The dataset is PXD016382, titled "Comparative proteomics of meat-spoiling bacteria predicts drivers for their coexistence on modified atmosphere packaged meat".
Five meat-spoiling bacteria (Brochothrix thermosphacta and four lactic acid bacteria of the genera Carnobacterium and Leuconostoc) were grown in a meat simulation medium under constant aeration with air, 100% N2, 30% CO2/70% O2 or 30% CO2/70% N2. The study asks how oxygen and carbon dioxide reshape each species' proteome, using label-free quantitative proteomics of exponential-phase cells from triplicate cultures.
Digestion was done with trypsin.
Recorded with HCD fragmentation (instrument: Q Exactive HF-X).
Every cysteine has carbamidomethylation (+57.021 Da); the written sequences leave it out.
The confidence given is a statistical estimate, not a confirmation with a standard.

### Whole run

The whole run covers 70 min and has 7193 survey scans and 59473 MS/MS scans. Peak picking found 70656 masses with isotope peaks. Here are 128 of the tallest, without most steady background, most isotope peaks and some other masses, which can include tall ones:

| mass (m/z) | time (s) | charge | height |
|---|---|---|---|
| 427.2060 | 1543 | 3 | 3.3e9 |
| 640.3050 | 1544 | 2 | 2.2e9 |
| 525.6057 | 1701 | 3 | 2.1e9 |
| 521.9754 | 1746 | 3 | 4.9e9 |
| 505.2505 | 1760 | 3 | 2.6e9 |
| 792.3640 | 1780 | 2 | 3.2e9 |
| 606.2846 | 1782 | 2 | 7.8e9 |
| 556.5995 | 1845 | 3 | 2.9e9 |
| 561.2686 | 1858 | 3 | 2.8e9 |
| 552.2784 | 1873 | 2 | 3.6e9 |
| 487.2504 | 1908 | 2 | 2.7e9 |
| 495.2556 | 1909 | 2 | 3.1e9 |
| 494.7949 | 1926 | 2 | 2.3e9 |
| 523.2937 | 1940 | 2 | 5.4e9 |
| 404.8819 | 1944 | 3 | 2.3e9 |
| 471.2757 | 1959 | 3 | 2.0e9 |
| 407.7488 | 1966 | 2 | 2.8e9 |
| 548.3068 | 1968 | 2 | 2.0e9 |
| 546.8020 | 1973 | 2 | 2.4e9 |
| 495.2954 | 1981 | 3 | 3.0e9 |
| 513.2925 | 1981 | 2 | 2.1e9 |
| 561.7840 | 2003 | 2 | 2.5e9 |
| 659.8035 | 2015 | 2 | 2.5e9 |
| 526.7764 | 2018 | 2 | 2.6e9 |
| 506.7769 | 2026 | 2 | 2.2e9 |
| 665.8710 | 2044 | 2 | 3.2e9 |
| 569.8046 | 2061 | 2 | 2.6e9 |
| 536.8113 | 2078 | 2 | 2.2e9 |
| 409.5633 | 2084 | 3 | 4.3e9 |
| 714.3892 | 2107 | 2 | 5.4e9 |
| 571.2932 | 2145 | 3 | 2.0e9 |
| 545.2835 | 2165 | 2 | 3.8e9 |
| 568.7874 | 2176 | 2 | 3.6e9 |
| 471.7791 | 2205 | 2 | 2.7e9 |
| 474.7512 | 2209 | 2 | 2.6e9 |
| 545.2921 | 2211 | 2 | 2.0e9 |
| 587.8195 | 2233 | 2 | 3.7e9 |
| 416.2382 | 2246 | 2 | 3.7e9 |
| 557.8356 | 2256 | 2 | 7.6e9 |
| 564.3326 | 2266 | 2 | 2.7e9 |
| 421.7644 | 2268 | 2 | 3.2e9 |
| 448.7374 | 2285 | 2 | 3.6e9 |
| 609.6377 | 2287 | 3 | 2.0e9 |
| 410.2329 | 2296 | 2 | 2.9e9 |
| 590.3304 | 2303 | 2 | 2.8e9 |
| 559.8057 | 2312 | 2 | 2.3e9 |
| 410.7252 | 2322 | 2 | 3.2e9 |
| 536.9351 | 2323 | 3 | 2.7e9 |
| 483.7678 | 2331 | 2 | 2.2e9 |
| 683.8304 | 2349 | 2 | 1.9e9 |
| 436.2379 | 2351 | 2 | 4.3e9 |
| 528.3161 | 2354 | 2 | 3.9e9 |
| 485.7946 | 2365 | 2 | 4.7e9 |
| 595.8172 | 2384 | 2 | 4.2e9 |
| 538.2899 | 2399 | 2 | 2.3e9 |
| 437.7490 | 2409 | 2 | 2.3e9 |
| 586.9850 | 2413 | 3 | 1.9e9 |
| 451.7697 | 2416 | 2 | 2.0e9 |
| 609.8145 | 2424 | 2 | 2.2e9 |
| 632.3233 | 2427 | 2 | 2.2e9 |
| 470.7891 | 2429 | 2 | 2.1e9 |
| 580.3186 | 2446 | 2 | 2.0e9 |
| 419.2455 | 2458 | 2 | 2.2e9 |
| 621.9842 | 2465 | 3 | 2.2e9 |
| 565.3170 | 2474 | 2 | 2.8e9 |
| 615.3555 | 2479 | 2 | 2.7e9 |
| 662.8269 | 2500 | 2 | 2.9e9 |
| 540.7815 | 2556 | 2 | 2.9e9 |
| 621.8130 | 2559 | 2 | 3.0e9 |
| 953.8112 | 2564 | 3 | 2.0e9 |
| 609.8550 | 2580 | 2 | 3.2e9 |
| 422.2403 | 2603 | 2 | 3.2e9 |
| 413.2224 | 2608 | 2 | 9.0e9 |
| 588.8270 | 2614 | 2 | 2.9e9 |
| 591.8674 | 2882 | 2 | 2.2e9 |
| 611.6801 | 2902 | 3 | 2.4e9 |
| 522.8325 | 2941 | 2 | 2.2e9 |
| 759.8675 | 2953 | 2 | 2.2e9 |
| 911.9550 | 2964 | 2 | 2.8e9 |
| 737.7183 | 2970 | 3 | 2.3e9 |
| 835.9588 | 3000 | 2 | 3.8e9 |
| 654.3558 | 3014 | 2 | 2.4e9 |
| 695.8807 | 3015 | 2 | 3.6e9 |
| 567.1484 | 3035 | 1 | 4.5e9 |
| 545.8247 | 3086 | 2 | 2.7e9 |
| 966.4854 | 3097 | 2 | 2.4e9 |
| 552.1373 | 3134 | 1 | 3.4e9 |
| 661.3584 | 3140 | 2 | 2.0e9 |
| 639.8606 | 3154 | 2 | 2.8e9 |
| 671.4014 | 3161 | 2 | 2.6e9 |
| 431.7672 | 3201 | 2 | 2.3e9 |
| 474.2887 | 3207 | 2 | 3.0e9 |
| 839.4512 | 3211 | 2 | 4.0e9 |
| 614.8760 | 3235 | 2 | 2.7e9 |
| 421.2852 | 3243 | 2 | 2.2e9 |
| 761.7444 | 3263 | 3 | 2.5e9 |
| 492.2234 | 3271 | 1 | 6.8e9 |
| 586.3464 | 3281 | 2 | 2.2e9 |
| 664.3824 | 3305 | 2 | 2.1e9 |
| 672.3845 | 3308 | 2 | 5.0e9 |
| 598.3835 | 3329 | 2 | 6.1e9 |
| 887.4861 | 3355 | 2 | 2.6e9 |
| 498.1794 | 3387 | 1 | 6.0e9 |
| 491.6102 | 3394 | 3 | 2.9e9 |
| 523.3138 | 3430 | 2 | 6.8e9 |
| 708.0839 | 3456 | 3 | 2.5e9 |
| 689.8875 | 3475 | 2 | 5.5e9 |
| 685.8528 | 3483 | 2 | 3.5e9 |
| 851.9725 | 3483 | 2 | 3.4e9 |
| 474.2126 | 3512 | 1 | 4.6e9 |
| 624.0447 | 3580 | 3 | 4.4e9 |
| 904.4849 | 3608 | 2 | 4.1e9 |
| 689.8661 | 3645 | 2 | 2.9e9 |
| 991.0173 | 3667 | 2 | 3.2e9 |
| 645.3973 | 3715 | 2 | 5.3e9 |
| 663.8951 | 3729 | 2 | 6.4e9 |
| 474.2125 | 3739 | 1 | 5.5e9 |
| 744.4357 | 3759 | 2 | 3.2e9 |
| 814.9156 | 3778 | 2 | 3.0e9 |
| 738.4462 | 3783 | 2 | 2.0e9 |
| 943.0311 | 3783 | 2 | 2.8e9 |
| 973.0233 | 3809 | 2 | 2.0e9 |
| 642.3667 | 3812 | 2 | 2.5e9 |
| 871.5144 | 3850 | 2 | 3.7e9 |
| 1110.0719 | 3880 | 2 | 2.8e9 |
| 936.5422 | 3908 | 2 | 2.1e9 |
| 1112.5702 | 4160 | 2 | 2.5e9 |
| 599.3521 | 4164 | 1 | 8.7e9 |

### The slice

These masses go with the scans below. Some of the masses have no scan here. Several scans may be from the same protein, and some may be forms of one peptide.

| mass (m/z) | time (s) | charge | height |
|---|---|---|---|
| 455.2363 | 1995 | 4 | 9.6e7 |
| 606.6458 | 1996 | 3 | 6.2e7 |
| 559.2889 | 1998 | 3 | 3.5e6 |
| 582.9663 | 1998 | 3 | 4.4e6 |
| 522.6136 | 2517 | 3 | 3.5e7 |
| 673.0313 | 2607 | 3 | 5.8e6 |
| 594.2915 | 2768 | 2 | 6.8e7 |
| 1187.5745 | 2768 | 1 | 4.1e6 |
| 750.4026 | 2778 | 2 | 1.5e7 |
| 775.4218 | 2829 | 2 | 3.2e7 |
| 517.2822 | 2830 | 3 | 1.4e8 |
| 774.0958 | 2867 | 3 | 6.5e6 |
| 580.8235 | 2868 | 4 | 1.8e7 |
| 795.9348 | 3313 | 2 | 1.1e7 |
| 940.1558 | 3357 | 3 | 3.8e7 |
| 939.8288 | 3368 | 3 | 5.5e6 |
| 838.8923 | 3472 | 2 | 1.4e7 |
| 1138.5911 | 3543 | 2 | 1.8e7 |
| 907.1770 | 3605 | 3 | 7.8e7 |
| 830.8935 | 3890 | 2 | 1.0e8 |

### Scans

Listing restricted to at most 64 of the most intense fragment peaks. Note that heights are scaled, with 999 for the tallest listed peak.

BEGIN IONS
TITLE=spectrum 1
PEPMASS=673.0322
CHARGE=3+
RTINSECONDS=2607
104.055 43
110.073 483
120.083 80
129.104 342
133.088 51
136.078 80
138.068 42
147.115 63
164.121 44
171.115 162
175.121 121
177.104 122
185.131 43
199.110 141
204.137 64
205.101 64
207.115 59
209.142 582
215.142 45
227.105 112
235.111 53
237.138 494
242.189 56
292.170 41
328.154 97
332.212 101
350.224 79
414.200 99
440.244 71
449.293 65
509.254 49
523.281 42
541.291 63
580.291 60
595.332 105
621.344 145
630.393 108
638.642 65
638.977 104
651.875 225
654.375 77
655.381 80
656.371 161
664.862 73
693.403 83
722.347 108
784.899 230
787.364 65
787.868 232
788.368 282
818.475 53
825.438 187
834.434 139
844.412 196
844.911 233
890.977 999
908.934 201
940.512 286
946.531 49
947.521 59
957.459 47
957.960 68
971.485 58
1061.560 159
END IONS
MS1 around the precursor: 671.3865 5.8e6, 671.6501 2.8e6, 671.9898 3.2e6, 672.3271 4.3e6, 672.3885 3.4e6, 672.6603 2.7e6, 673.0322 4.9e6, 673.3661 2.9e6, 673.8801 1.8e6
Assignment: HVLVPQRTDYDEYLIR
Probability correct: 90%
Interpreted peaks: {"y1": 175.121, "y5": 693.403, "y12++": 784.899, "y13++": 834.434, "y14++": 890.977, "y15++": 940.512, "b2": 237.138, "b3": 350.224, "b4": 449.293, "b3-H2O": 332.212, "a2": 209.142, "imm(H)": 110.073, "imm(Y)": 136.078}

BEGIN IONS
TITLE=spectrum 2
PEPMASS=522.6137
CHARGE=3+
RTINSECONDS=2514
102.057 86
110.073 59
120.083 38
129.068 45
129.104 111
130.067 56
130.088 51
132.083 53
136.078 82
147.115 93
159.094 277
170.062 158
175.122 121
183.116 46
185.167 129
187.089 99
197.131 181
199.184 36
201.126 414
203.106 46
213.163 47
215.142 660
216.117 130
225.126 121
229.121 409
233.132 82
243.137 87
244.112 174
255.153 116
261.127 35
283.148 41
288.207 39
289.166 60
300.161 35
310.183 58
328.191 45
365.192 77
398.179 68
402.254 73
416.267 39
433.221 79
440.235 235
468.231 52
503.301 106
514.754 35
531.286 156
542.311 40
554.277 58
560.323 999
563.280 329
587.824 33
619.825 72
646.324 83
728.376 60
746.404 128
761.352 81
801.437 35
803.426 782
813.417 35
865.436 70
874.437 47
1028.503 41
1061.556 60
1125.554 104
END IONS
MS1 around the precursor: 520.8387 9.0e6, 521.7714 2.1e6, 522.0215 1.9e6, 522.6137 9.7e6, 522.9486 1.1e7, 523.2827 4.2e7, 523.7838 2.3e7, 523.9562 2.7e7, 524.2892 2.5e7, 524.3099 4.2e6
Assignment: VEVLPYHTM[Oxidation]GLYK
Probability correct: 99%
Interpreted peaks: {"y1": 147.115, "y2": 310.183, "y6": 728.376, "y7": 865.436, "y7++": 433.221, "y8": 1028.503, "y8++": 514.754, "y9": 1125.554, "y9++": 563.280, "y10++": 619.825, "b2": 229.121, "b3": 328.191, "y1-H2O": 129.104, "y1-NH3": 130.088, "y7-CH4SO": 801.437, "y9-CH4SO": 1061.556, "y9-CH4SO++": 531.286, "y9-H2O++": 554.277, "y10-CH4SO++": 587.824, "a2": 201.126, "imm(E)": 102.057, "imm(H)": 110.073, "imm(Y)": 136.078}
Apparently also in the isolation window: EIGWGSQIR [z=2] - y1 175.122, b2 243.137, y2 288.207, b3 300.161, y3 416.267, y4 503.301, y5 560.323, y6 746.404, y7 803.426

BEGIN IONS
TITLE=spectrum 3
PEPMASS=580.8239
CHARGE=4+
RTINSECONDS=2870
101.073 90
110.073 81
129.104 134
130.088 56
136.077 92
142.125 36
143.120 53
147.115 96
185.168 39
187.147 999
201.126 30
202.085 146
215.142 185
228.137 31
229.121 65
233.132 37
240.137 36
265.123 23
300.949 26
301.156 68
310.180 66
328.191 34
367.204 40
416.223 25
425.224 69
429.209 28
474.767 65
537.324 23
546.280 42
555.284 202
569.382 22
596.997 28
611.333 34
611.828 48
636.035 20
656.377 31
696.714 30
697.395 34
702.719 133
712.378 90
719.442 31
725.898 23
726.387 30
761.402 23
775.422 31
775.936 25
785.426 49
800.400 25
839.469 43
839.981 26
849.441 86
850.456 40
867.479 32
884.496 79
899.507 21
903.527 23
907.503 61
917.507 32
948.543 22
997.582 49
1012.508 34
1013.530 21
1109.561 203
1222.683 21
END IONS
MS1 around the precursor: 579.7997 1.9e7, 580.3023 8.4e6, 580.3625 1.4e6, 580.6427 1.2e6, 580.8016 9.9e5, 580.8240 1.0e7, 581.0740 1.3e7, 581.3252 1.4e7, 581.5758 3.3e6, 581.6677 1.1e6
Assignment: TLSNVQKVEVLPYHTMGLYK
Probability correct: 99%
Interpreted peaks: {"y1": 147.115, "y2": 310.180, "y5": 611.333, "y6": 712.378, "y7": 849.441, "y7++": 425.224, "y8": 1012.508, "y9": 1109.561, "y9++": 555.284, "y10++": 611.828, "y13++": 775.422, "y14++": 839.469, "y18+++": 702.719, "b2": 215.142, "b4": 416.223, "y1-H2O": 129.104, "y1-NH3": 130.088, "y9-H2O++": 546.280, "a2": 187.147, "int. LS": 201.126, "int. SN": 202.085, "int. VQ": 228.137, "int. VE": 229.121, "int. SNV": 301.156, "int. VEV": 328.191, "imm(Q)": 101.073, "imm(H)": 110.073, "imm(Y)": 136.077}

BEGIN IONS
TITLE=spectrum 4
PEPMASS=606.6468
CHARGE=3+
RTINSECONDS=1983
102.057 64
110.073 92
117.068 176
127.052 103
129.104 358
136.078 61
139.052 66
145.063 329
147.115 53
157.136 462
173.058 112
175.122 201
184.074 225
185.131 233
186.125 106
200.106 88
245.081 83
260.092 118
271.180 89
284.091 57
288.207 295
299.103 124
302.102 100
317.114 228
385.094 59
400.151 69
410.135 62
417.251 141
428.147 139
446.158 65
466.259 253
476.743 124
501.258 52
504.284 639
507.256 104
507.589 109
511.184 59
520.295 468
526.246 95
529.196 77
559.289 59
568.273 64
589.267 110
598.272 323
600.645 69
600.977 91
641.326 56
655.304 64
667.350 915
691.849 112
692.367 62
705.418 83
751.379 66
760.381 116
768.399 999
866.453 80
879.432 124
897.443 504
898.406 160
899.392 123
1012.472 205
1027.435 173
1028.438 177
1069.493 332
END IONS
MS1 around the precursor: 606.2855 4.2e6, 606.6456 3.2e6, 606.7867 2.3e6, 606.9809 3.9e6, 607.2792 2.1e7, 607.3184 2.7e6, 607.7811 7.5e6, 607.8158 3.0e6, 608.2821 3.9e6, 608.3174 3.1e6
Assignment: AAGVHTTLDSCGKPFTR
Probability correct: 90%
Interpreted peaks: {"y1": 175.122, "y4": 520.295, "y6": 705.418, "y8++": 476.743, "y11++": 641.326, "y12++": 691.849, "y13++": 760.381, "y15+++": 559.289, "b3": 200.106, "b9": 866.453, "y13-H2O++": 751.379, "prec-H2O+++": 600.645, "prec-NH3+++": 600.977, "imm(H)": 110.073}

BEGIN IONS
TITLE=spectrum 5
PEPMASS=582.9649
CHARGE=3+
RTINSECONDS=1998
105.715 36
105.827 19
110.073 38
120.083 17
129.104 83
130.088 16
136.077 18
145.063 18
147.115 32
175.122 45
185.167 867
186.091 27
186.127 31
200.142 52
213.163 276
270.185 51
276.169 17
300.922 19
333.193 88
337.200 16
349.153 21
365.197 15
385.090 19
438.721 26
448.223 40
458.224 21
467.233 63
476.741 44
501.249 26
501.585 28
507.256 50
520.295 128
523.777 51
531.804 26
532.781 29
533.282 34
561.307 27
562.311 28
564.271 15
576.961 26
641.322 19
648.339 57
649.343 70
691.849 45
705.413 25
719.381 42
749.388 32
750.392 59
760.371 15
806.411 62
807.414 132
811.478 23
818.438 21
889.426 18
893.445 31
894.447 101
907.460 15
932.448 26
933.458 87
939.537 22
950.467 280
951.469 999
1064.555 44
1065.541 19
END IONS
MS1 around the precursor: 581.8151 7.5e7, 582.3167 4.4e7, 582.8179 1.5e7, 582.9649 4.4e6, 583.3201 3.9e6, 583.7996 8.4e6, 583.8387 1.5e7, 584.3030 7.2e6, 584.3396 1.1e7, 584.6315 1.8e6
Against scan 4, this peptide measures about 71.05 Da lighter. The two peak together, so the shorter may have broken off the longer in the ion source. Shared peaks include that scan's y1, y4, y6, y8++, y11++, y12++ and y13++.
Assignment: AGVHTTLDSCGKPFTR
Probability correct: 90%
Interpreted peaks: {"y1": 175.122, "y2": 276.169, "y4": 520.295, "y6": 705.413, "y8++": 476.741, "y11++": 641.322, "y12++": 691.849, "y13++": 760.371, "y13+++": 507.256, "b4": 365.197, "a3": 200.142, "a4": 337.200, "prec-H2O+++": 576.961, "imm(H)": 110.073, "imm(F)": 120.083}

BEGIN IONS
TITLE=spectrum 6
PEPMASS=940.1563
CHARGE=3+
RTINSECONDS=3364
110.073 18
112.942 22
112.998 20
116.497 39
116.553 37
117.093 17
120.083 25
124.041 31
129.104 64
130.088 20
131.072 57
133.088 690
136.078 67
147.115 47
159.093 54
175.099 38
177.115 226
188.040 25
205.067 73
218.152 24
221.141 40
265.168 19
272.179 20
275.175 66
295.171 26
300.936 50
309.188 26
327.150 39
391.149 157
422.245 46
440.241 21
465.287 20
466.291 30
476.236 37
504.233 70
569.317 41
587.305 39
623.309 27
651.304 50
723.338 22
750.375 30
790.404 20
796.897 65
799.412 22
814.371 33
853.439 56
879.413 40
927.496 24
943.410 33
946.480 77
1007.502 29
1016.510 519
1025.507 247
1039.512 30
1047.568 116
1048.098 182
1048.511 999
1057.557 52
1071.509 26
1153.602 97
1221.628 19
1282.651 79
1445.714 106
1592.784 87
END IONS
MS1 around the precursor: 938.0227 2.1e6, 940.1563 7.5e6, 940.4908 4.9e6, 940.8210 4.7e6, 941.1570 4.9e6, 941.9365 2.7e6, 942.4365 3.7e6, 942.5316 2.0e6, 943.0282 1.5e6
Assignment: YQELGIPYPLEGIETPATERVENAK picked at isotope +1
Probability correct: 35%
Lower-ranked matches: YQ[Deamidated]ELGIPYPLEGIETPATERVENAK - 25%
The 1 Da shift has two readings: isotope or deamidation.
Interpreted peaks under the best match: {"y1": 147.115, "y2": 218.152, "y17++": 927.496, "y19++": 1057.557, "y1-H2O": 129.104, "y1-NH3": 130.088, "b8-H2O": 946.480, "imm(Y)": 136.078}

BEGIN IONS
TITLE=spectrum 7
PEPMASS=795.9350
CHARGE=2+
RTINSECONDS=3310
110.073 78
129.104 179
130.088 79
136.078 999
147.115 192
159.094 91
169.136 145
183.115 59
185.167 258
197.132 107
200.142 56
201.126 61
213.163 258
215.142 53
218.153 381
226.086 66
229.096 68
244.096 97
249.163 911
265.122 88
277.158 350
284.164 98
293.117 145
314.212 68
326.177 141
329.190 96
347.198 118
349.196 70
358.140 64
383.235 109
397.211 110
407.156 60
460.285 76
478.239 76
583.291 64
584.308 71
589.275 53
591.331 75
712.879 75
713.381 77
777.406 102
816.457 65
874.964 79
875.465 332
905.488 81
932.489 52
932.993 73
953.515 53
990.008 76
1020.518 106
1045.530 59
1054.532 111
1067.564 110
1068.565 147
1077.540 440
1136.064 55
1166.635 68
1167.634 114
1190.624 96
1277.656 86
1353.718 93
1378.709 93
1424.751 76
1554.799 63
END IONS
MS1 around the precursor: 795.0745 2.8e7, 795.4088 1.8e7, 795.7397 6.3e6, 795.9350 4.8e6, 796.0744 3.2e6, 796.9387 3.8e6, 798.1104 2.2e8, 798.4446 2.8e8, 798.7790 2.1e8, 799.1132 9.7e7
Assignment: VLTSLGN[Deamidated]SNILEMAK
Probability correct: 95%
Interpreted peaks: {"y1": 147.115, "y2": 218.153, "y3": 349.196, "y4": 478.239, "y5": 591.331, "y8": 905.488, "y9": 1020.518, "y10": 1077.540, "y11": 1190.624, "y12": 1277.656, "y13": 1378.709, "b2": 213.163, "b3": 314.212, "y1-H2O": 129.104, "y1-NH3": 130.088, "y2-H2O": 200.142, "y2-NH3": 201.126, "b4-H2O": 383.235, "a2": 185.167}

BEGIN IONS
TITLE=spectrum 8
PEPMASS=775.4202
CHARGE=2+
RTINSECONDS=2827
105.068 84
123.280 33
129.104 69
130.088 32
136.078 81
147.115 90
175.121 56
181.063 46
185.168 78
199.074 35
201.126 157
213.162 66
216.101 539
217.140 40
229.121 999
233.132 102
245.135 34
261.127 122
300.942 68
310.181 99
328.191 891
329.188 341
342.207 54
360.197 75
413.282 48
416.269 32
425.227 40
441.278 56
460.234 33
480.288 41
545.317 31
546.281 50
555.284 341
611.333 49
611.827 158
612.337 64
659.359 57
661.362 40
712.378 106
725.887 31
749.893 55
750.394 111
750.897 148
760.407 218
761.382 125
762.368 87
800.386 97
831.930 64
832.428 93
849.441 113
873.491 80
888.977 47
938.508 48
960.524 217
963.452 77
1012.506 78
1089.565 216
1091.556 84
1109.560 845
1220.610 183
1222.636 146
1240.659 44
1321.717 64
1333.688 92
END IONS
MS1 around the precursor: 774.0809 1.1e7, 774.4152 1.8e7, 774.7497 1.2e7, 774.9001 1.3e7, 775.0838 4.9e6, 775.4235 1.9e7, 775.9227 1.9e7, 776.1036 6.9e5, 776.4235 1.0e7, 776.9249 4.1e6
Against scan 2, this peptide measures about 15.99 Da lighter. Recurring here: that scan's b2, b3, y1 and y2. Shifted by that mass, divided by the ion's charge: scan 2's y6 to 712.378, y7 to 849.441, y7++ to 425.227, y8 to 1012.506, y9 to 1109.560.
Assignment: VEVLPYHTMGLYK
Probability correct: 99%
Interpreted peaks: {"y1": 147.115, "y2": 310.181, "y4": 480.288, "y5": 611.333, "y6": 712.378, "y7": 849.441, "y7++": 425.227, "y8": 1012.506, "y9": 1109.560, "y9++": 555.284, "y10": 1222.636, "y10++": 611.827, "y11": 1321.717, "y11++": 661.362, "y12++": 725.887, "b2": 229.121, "b3": 328.191, "b4": 441.278, "b11": 1240.659, "y1-H2O": 129.104, "y1-NH3": 130.088, "y9-H2O": 1091.556, "y9-H2O++": 546.281, "a2": 201.126, "a4": 413.282, "int. VL-CO": 185.168, "int. VL": 213.162, "int. PY-CO": 233.132, "int. PY": 261.127, "int. EVL": 342.207, "imm(Y)": 136.078}
Apparently also in the isolation window: SQLMESITNEQLR [z=2] - y1 175.121, b2 216.101, b3 329.188, y3 416.269, y5 659.359, y6 760.407, y7 873.491, y8 960.524, y9 1089.565, y10 1220.610, y11 1333.688

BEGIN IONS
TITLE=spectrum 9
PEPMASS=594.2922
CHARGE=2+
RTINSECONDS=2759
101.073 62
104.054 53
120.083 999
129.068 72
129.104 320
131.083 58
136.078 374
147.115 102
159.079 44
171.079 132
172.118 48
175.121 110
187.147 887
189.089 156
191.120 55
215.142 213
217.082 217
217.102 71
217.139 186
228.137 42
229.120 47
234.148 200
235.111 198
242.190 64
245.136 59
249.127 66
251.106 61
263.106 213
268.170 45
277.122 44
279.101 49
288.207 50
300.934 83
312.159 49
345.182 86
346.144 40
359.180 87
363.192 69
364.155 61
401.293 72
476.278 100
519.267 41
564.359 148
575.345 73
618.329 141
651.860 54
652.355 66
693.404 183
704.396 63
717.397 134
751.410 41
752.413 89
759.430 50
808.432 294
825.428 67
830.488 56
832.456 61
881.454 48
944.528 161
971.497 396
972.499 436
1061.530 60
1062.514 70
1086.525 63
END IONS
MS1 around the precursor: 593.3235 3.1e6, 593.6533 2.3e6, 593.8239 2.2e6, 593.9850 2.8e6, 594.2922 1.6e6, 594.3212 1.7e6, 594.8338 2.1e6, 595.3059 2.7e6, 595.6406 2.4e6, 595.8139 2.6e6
Assignment: TDYDEYLIR
Probability correct: 99%
Interpreted peaks: {"y1": 175.121, "y2": 288.207, "y3": 401.293, "y4": 564.359, "y5": 693.404, "y6": 808.432, "y7": 971.497, "y8": 1086.525, "a2": 189.089, "imm(Y)": 136.078, "y7 13C": 972.499}

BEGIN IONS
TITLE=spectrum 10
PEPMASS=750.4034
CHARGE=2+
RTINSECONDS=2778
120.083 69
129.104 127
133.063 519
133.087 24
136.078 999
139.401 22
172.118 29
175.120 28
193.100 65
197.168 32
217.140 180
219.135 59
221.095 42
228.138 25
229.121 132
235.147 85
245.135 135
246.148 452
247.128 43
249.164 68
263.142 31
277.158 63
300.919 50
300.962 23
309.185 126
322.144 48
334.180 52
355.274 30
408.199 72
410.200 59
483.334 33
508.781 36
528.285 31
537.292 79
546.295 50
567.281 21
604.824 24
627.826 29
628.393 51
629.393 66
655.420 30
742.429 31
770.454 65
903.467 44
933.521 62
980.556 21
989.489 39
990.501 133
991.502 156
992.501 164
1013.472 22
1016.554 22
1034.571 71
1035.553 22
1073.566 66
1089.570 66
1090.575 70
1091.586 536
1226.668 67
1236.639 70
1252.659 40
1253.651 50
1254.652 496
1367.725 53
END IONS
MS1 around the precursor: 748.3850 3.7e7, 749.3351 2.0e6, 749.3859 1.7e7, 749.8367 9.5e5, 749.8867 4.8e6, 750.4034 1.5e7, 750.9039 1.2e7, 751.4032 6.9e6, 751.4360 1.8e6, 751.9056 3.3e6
Assignment: KILQTADYTGYLN
Probability correct: 99%
Interpreted peaks: {"y1": 133.063, "y2": 246.148, "y5": 567.281, "b3": 355.274, "b4": 483.334, "b6": 655.420, "b7": 770.454, "b8": 933.521, "b9": 1034.571, "b10": 1091.586, "b10++": 546.295, "b11": 1254.652, "b11++": 627.826, "b12": 1367.725, "y2-H2O": 228.138, "y2-NH3": 229.121, "b9-H2O": 1016.554, "b9-H2O++": 508.781, "b10-H2O": 1073.566, "b10-H2O++": 537.292, "b11-H2O": 1236.639, "int. GY-CO": 193.100, "int. GY": 221.095, "int. YL-CO": 249.164, "int. YL": 277.158, "int. YTG": 322.144, "int. GYL": 334.180, "imm(Y)": 136.078}

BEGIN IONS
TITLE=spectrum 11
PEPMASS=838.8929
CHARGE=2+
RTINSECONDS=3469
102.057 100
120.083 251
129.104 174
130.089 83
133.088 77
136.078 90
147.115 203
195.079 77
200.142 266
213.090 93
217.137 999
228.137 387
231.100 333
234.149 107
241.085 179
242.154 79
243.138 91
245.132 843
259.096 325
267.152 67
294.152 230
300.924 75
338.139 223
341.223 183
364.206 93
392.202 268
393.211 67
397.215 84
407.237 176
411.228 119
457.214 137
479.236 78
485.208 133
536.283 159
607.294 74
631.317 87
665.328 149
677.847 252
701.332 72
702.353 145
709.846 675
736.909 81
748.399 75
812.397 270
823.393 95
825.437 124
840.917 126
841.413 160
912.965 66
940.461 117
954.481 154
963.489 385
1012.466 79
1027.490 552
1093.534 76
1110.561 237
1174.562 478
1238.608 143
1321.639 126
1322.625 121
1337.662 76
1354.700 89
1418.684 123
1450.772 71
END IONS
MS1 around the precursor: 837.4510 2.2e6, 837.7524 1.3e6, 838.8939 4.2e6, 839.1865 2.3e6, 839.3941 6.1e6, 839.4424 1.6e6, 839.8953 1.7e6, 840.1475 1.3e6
Assignment: EEPFFSQFEELM[Oxidation]K
Probability correct: 99%
Interpreted peaks: {"y1": 147.115, "y2": 294.152, "y3": 407.237, "y4": 536.283, "y5": 665.328, "y6": 812.397, "y7": 940.461, "y8": 1027.490, "y9": 1174.562, "y10": 1321.639, "y11": 1418.684, "y11++": 709.846, "b2": 259.096, "y1-H2O": 129.104, "y1-NH3": 130.089, "y6-CH4SO": 748.399, "y8-CH4SO": 963.489, "y9-CH4SO": 1110.561, "y11-CH4SO++": 677.847, "y11-NH3++": 701.332, "b2-H2O": 241.085, "b3-H2O": 338.139, "b4-H2O": 485.208, "a1": 102.057, "a2": 231.100, "int. PF-CO": 217.137, "int. EL": 243.138, "int. PF": 245.132, "int. PFF": 392.202, "int. PFFS": 479.236, "int. PFFSQ": 607.294, "imm(F)": 120.083}

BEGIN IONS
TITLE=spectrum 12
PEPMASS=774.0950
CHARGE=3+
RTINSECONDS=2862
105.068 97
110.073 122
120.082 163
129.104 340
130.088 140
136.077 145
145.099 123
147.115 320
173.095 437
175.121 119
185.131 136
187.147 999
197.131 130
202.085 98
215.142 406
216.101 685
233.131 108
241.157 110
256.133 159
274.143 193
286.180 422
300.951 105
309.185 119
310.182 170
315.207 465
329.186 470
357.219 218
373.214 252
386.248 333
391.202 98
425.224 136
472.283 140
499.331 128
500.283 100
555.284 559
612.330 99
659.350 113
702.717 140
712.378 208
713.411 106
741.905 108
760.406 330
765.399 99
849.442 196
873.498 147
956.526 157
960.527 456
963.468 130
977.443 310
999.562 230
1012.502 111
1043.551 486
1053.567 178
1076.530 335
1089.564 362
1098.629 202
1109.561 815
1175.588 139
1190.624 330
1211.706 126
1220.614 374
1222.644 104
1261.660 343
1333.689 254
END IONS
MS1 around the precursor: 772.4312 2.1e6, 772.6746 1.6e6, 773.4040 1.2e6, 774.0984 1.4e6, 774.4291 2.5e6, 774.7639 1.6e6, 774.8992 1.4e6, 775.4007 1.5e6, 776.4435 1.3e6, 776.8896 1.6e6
Same neutral mass as scan 3, at another charge and at about the same time. The peaks in common include that scan's y2, y6, y7, y7++, y8, y9, y9++ and y18+++.
Assignment: TLSNVQKVEVLPYHTMGLYK
Probability correct: 90%
Interpreted peaks: {"y1": 147.115, "y2": 310.182, "y6": 712.378, "y7": 849.442, "y7++": 425.224, "y8": 1012.502, "y9": 1109.561, "y9++": 555.284, "y10": 1222.644, "y18++": 1053.567, "y18+++": 702.717, "b2": 215.142, "b9": 999.562, "b9++": 500.283, "b10": 1098.629, "b11": 1211.706, "y1-H2O": 129.104, "y1-NH3": 130.088, "b2-H2O": 197.131, "a2": 187.147, "int. KVE": 357.219, "imm(H)": 110.073, "imm(Y)": 136.077}
Apparently also in the isolation window: SQLMESITNEQLR [z=2] - y1 175.121, b2 216.101, b3 329.186, y6 760.406, y8 960.527, y9 1089.564, y10 1220.614, y11 1333.689

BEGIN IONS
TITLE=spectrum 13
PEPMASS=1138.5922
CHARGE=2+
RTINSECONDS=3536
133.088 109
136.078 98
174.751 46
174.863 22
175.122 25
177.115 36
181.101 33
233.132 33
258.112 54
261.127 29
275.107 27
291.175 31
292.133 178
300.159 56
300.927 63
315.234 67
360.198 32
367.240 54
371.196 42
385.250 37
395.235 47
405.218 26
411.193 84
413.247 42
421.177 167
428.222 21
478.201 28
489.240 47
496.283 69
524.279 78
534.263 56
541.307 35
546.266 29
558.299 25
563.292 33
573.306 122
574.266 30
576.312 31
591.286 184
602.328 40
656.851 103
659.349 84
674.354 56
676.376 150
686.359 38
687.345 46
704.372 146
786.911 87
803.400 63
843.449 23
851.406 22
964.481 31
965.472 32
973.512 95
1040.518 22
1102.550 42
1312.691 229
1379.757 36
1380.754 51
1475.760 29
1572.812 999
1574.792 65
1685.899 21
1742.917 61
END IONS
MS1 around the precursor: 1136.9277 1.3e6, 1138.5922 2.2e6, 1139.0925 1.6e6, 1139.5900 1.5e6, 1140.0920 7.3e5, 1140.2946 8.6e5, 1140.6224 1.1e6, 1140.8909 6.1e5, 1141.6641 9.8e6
Assignment: YQELGIPYPLEGIETPATER
Probability correct: 99%
Interpreted peaks: {"y1": 175.122, "y3": 405.218, "y5": 573.306, "y6": 674.354, "y7": 803.400, "y9": 973.512, "y10": 1102.550, "y12": 1312.691, "y12++": 656.851, "y13": 1475.760, "y14": 1572.812, "y14++": 786.911, "y15": 1685.899, "y15++": 843.449, "y16": 1742.917, "b2": 292.133, "b3": 421.177, "b4": 534.263, "b5": 591.286, "b6": 704.372, "b8": 964.481, "b2-NH3": 275.107, "b6-H2O": 686.359, "b6-NH3": 687.345, "a5": 563.292, "a6": 676.376, "int. PY-CO": 233.132, "int. QE": 258.112, "int. PY": 261.127, "int. ELG": 300.159, "int. QEL": 371.196, "int. ELGI": 413.247, "int. QELG": 428.222, "imm(Y)": 136.078}

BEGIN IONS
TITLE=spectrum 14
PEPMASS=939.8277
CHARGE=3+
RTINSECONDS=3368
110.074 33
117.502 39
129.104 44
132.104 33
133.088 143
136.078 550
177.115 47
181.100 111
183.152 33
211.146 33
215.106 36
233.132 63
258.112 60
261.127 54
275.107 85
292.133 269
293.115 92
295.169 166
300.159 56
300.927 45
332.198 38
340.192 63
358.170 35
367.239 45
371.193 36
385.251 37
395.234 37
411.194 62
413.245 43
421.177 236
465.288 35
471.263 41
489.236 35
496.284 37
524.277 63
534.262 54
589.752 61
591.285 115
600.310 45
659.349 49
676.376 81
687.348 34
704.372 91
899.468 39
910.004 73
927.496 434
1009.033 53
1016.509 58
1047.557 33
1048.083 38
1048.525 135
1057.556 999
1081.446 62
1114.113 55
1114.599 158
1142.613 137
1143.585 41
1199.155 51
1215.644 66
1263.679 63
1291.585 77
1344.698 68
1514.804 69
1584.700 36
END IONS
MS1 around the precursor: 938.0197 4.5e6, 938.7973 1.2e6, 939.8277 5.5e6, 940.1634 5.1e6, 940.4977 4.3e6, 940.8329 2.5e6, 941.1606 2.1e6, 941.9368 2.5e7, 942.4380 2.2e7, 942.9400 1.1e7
Compared with scan 13, the neutral mass is about 541.29 Da heavier. The peaks in common include scan 13's b2, b3, b4, b5 and b6. Shifted by that mass, divided by the ion's charge: scan 13's y5 to 1114.599 (y10 here), y6 to 1215.644 (y11 here), y7 to 1344.698 (y12 here), y9 to 1514.804 (y14 here), y12++ to 927.496 (y17++ here).
Assignment: YQELGIPYPLEGIETPATERVENAK
Probability correct: 99%
Interpreted peaks: {"y3": 332.198, "y10": 1114.599, "y11": 1215.644, "y12": 1344.698, "y14": 1514.804, "y17++": 927.496, "y18++": 1009.033, "y19++": 1057.556, "y21++": 1142.613, "y22++": 1199.155, "y23++": 1263.679, "b2": 292.133, "b3": 421.177, "b4": 534.262, "b5": 591.285, "b6": 704.372, "y1-H2O": 129.104, "b2-NH3": 275.107, "b6-NH3": 687.348, "a6": 676.376, "int. IP-CO": 183.152, "int. IP": 211.146, "int. PY-CO": 233.132, "int. QE": 258.112, "int. PY": 261.127, "int. ELG": 300.159, "int. PLE": 340.192, "int. ELGI": 413.245, "int. PYPLE": 600.310, "imm(Y)": 136.078}

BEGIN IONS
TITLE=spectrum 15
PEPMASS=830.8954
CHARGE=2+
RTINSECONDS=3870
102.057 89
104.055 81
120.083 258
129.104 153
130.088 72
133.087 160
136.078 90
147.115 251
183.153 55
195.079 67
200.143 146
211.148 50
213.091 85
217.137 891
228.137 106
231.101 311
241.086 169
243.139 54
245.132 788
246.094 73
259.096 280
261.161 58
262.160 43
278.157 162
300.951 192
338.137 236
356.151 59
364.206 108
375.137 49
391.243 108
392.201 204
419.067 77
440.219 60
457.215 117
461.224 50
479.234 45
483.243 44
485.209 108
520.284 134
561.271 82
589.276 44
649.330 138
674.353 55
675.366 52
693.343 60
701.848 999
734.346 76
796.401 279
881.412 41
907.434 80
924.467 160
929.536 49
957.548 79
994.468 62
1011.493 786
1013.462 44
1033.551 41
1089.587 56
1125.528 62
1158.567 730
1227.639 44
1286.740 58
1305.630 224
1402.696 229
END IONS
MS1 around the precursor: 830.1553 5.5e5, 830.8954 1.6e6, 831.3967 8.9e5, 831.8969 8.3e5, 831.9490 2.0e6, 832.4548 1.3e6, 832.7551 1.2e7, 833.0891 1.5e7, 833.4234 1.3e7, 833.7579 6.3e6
Relative to scan 11, the neutral mass is about 16.00 Da lighter. The peaks in common include that scan's b2 and y1. Shifted by that mass: that scan's y2 to 278.157, y3 to 391.243, y4 to 520.284, y5 to 649.330, y6 to 796.401.
Assignment: EEPFFSQFEELMK
Probability correct: 99%
Interpreted peaks: {"y1": 147.115, "y2": 278.157, "y3": 391.243, "y4": 520.284, "y5": 649.330, "y6": 796.401, "y7": 924.467, "y8": 1011.493, "y9": 1158.567, "y10": 1305.630, "y11": 1402.696, "y11++": 701.848, "b2": 259.096, "b3": 356.151, "y1-H2O": 129.104, "y1-NH3": 130.088, "y7-NH3": 907.434, "y8-NH3": 994.468, "b2-H2O": 241.086, "b3-H2O": 338.137, "b4-H2O": 485.209, "a1": 102.057, "a2": 231.101, "int. PF-CO": 217.137, "int. EL": 243.139, "int. PF": 245.132, "int. PFF": 392.201, "int. PFFS": 479.234, "imm(M)": 104.055, "imm(F)": 120.083}

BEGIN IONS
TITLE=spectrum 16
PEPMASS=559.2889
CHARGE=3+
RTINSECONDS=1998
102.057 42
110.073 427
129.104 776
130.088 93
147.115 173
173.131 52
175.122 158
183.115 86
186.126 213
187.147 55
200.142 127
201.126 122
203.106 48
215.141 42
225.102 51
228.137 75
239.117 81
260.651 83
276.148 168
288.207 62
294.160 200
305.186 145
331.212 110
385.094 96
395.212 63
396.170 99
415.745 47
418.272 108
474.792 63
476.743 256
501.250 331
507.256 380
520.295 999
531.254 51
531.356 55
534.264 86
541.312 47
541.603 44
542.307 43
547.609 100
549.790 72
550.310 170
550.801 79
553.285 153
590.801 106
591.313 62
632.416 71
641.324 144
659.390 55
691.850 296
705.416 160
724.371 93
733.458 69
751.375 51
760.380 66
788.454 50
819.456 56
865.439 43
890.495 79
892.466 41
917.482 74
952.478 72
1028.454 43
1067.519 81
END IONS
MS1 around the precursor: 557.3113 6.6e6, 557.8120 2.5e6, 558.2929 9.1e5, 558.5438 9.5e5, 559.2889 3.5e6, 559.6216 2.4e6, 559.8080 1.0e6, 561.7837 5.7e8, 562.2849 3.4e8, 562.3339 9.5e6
Against scan 5, this peptide measures about 71.03 Da lighter. Shared peaks include that scan's y1, y4, y6, y8++, y11++, y12++, y13++ and y13+++.
Assignment: GVHTTLDSCGKPFTR
Probability correct: 99%
Interpreted peaks: {"y1": 175.122, "y4": 520.295, "y4++": 260.651, "y6": 705.416, "y7": 865.439, "y8": 952.478, "y8++": 476.743, "y10++": 590.801, "y11++": 641.324, "y12++": 691.850, "y13++": 760.380, "y13+++": 507.256, "b3": 294.160, "b4": 395.212, "b7": 724.371, "b10": 1028.454, "y13-H2O++": 751.375, "b3-H2O": 276.148, "a2": 129.104, "prec-H2O+++": 553.285, "int. GK": 186.126, "int. TL-CO": 187.147, "int. TT": 203.106, "int. TL": 215.141, "int. HT": 239.117, "imm(H)": 110.073}

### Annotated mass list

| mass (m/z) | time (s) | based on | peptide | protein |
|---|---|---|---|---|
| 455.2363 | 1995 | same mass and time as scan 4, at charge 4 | AAGVHTTLDSCGKPFTR | pflA |
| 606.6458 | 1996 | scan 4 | AAGVHTTLDSCGKPFTR | pflA |
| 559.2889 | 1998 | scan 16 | GVHTTLDSCGKPFTR | pflA |
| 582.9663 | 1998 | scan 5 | AGVHTTLDSCGKPFTR | pflA |
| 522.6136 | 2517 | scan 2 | VEVLPYHTM[Oxidation]GLYK | pflA |
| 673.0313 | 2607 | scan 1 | HVLVPQRTDYDEYLIR | pflA |
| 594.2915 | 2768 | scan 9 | TDYDEYLIR | pflA |
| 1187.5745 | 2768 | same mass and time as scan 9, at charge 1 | TDYDEYLIR | pflA |
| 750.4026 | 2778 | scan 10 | KILQTADYTGYLN | pflA |
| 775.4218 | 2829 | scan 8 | VEVLPYHTMGLYK | pflA |
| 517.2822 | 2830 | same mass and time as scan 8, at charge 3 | VEVLPYHTMGLYK | pflA |
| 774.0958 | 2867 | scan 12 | TLSNVQKVEVLPYHTMGLYK | pflA |
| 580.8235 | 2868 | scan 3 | TLSNVQKVEVLPYHTMGLYK | pflA |
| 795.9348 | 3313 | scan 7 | VLTSLGN[Deamidated]SNILEMAK | pflA |
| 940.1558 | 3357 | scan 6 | YQELGIPYPLEGIETPATERVENAK picked at isotope +1 (only a guess) | pflA, if the peptide is right |
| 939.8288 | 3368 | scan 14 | YQELGIPYPLEGIETPATERVENAK | pflA |
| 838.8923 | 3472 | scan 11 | EEPFFSQFEELM[Oxidation]K | pflA |
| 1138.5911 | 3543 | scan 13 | YQELGIPYPLEGIETPATER | pflA |
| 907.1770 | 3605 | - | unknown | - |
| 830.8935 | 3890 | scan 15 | EEPFFSQFEELMK | pflA |

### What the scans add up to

- Scans 1, 2, 3, 4, 5, 7, 8, 9, 10, 11, 12, 13, 14, 15 and 16: 12 peptides of Pyruvate formate-lyase-activating enzyme (pflA, A0A2R8A0A5). These scans cover residues 98-127, 146-160, 173-188 and 195-252 of its 252 residues. Scan 6 may belong here too.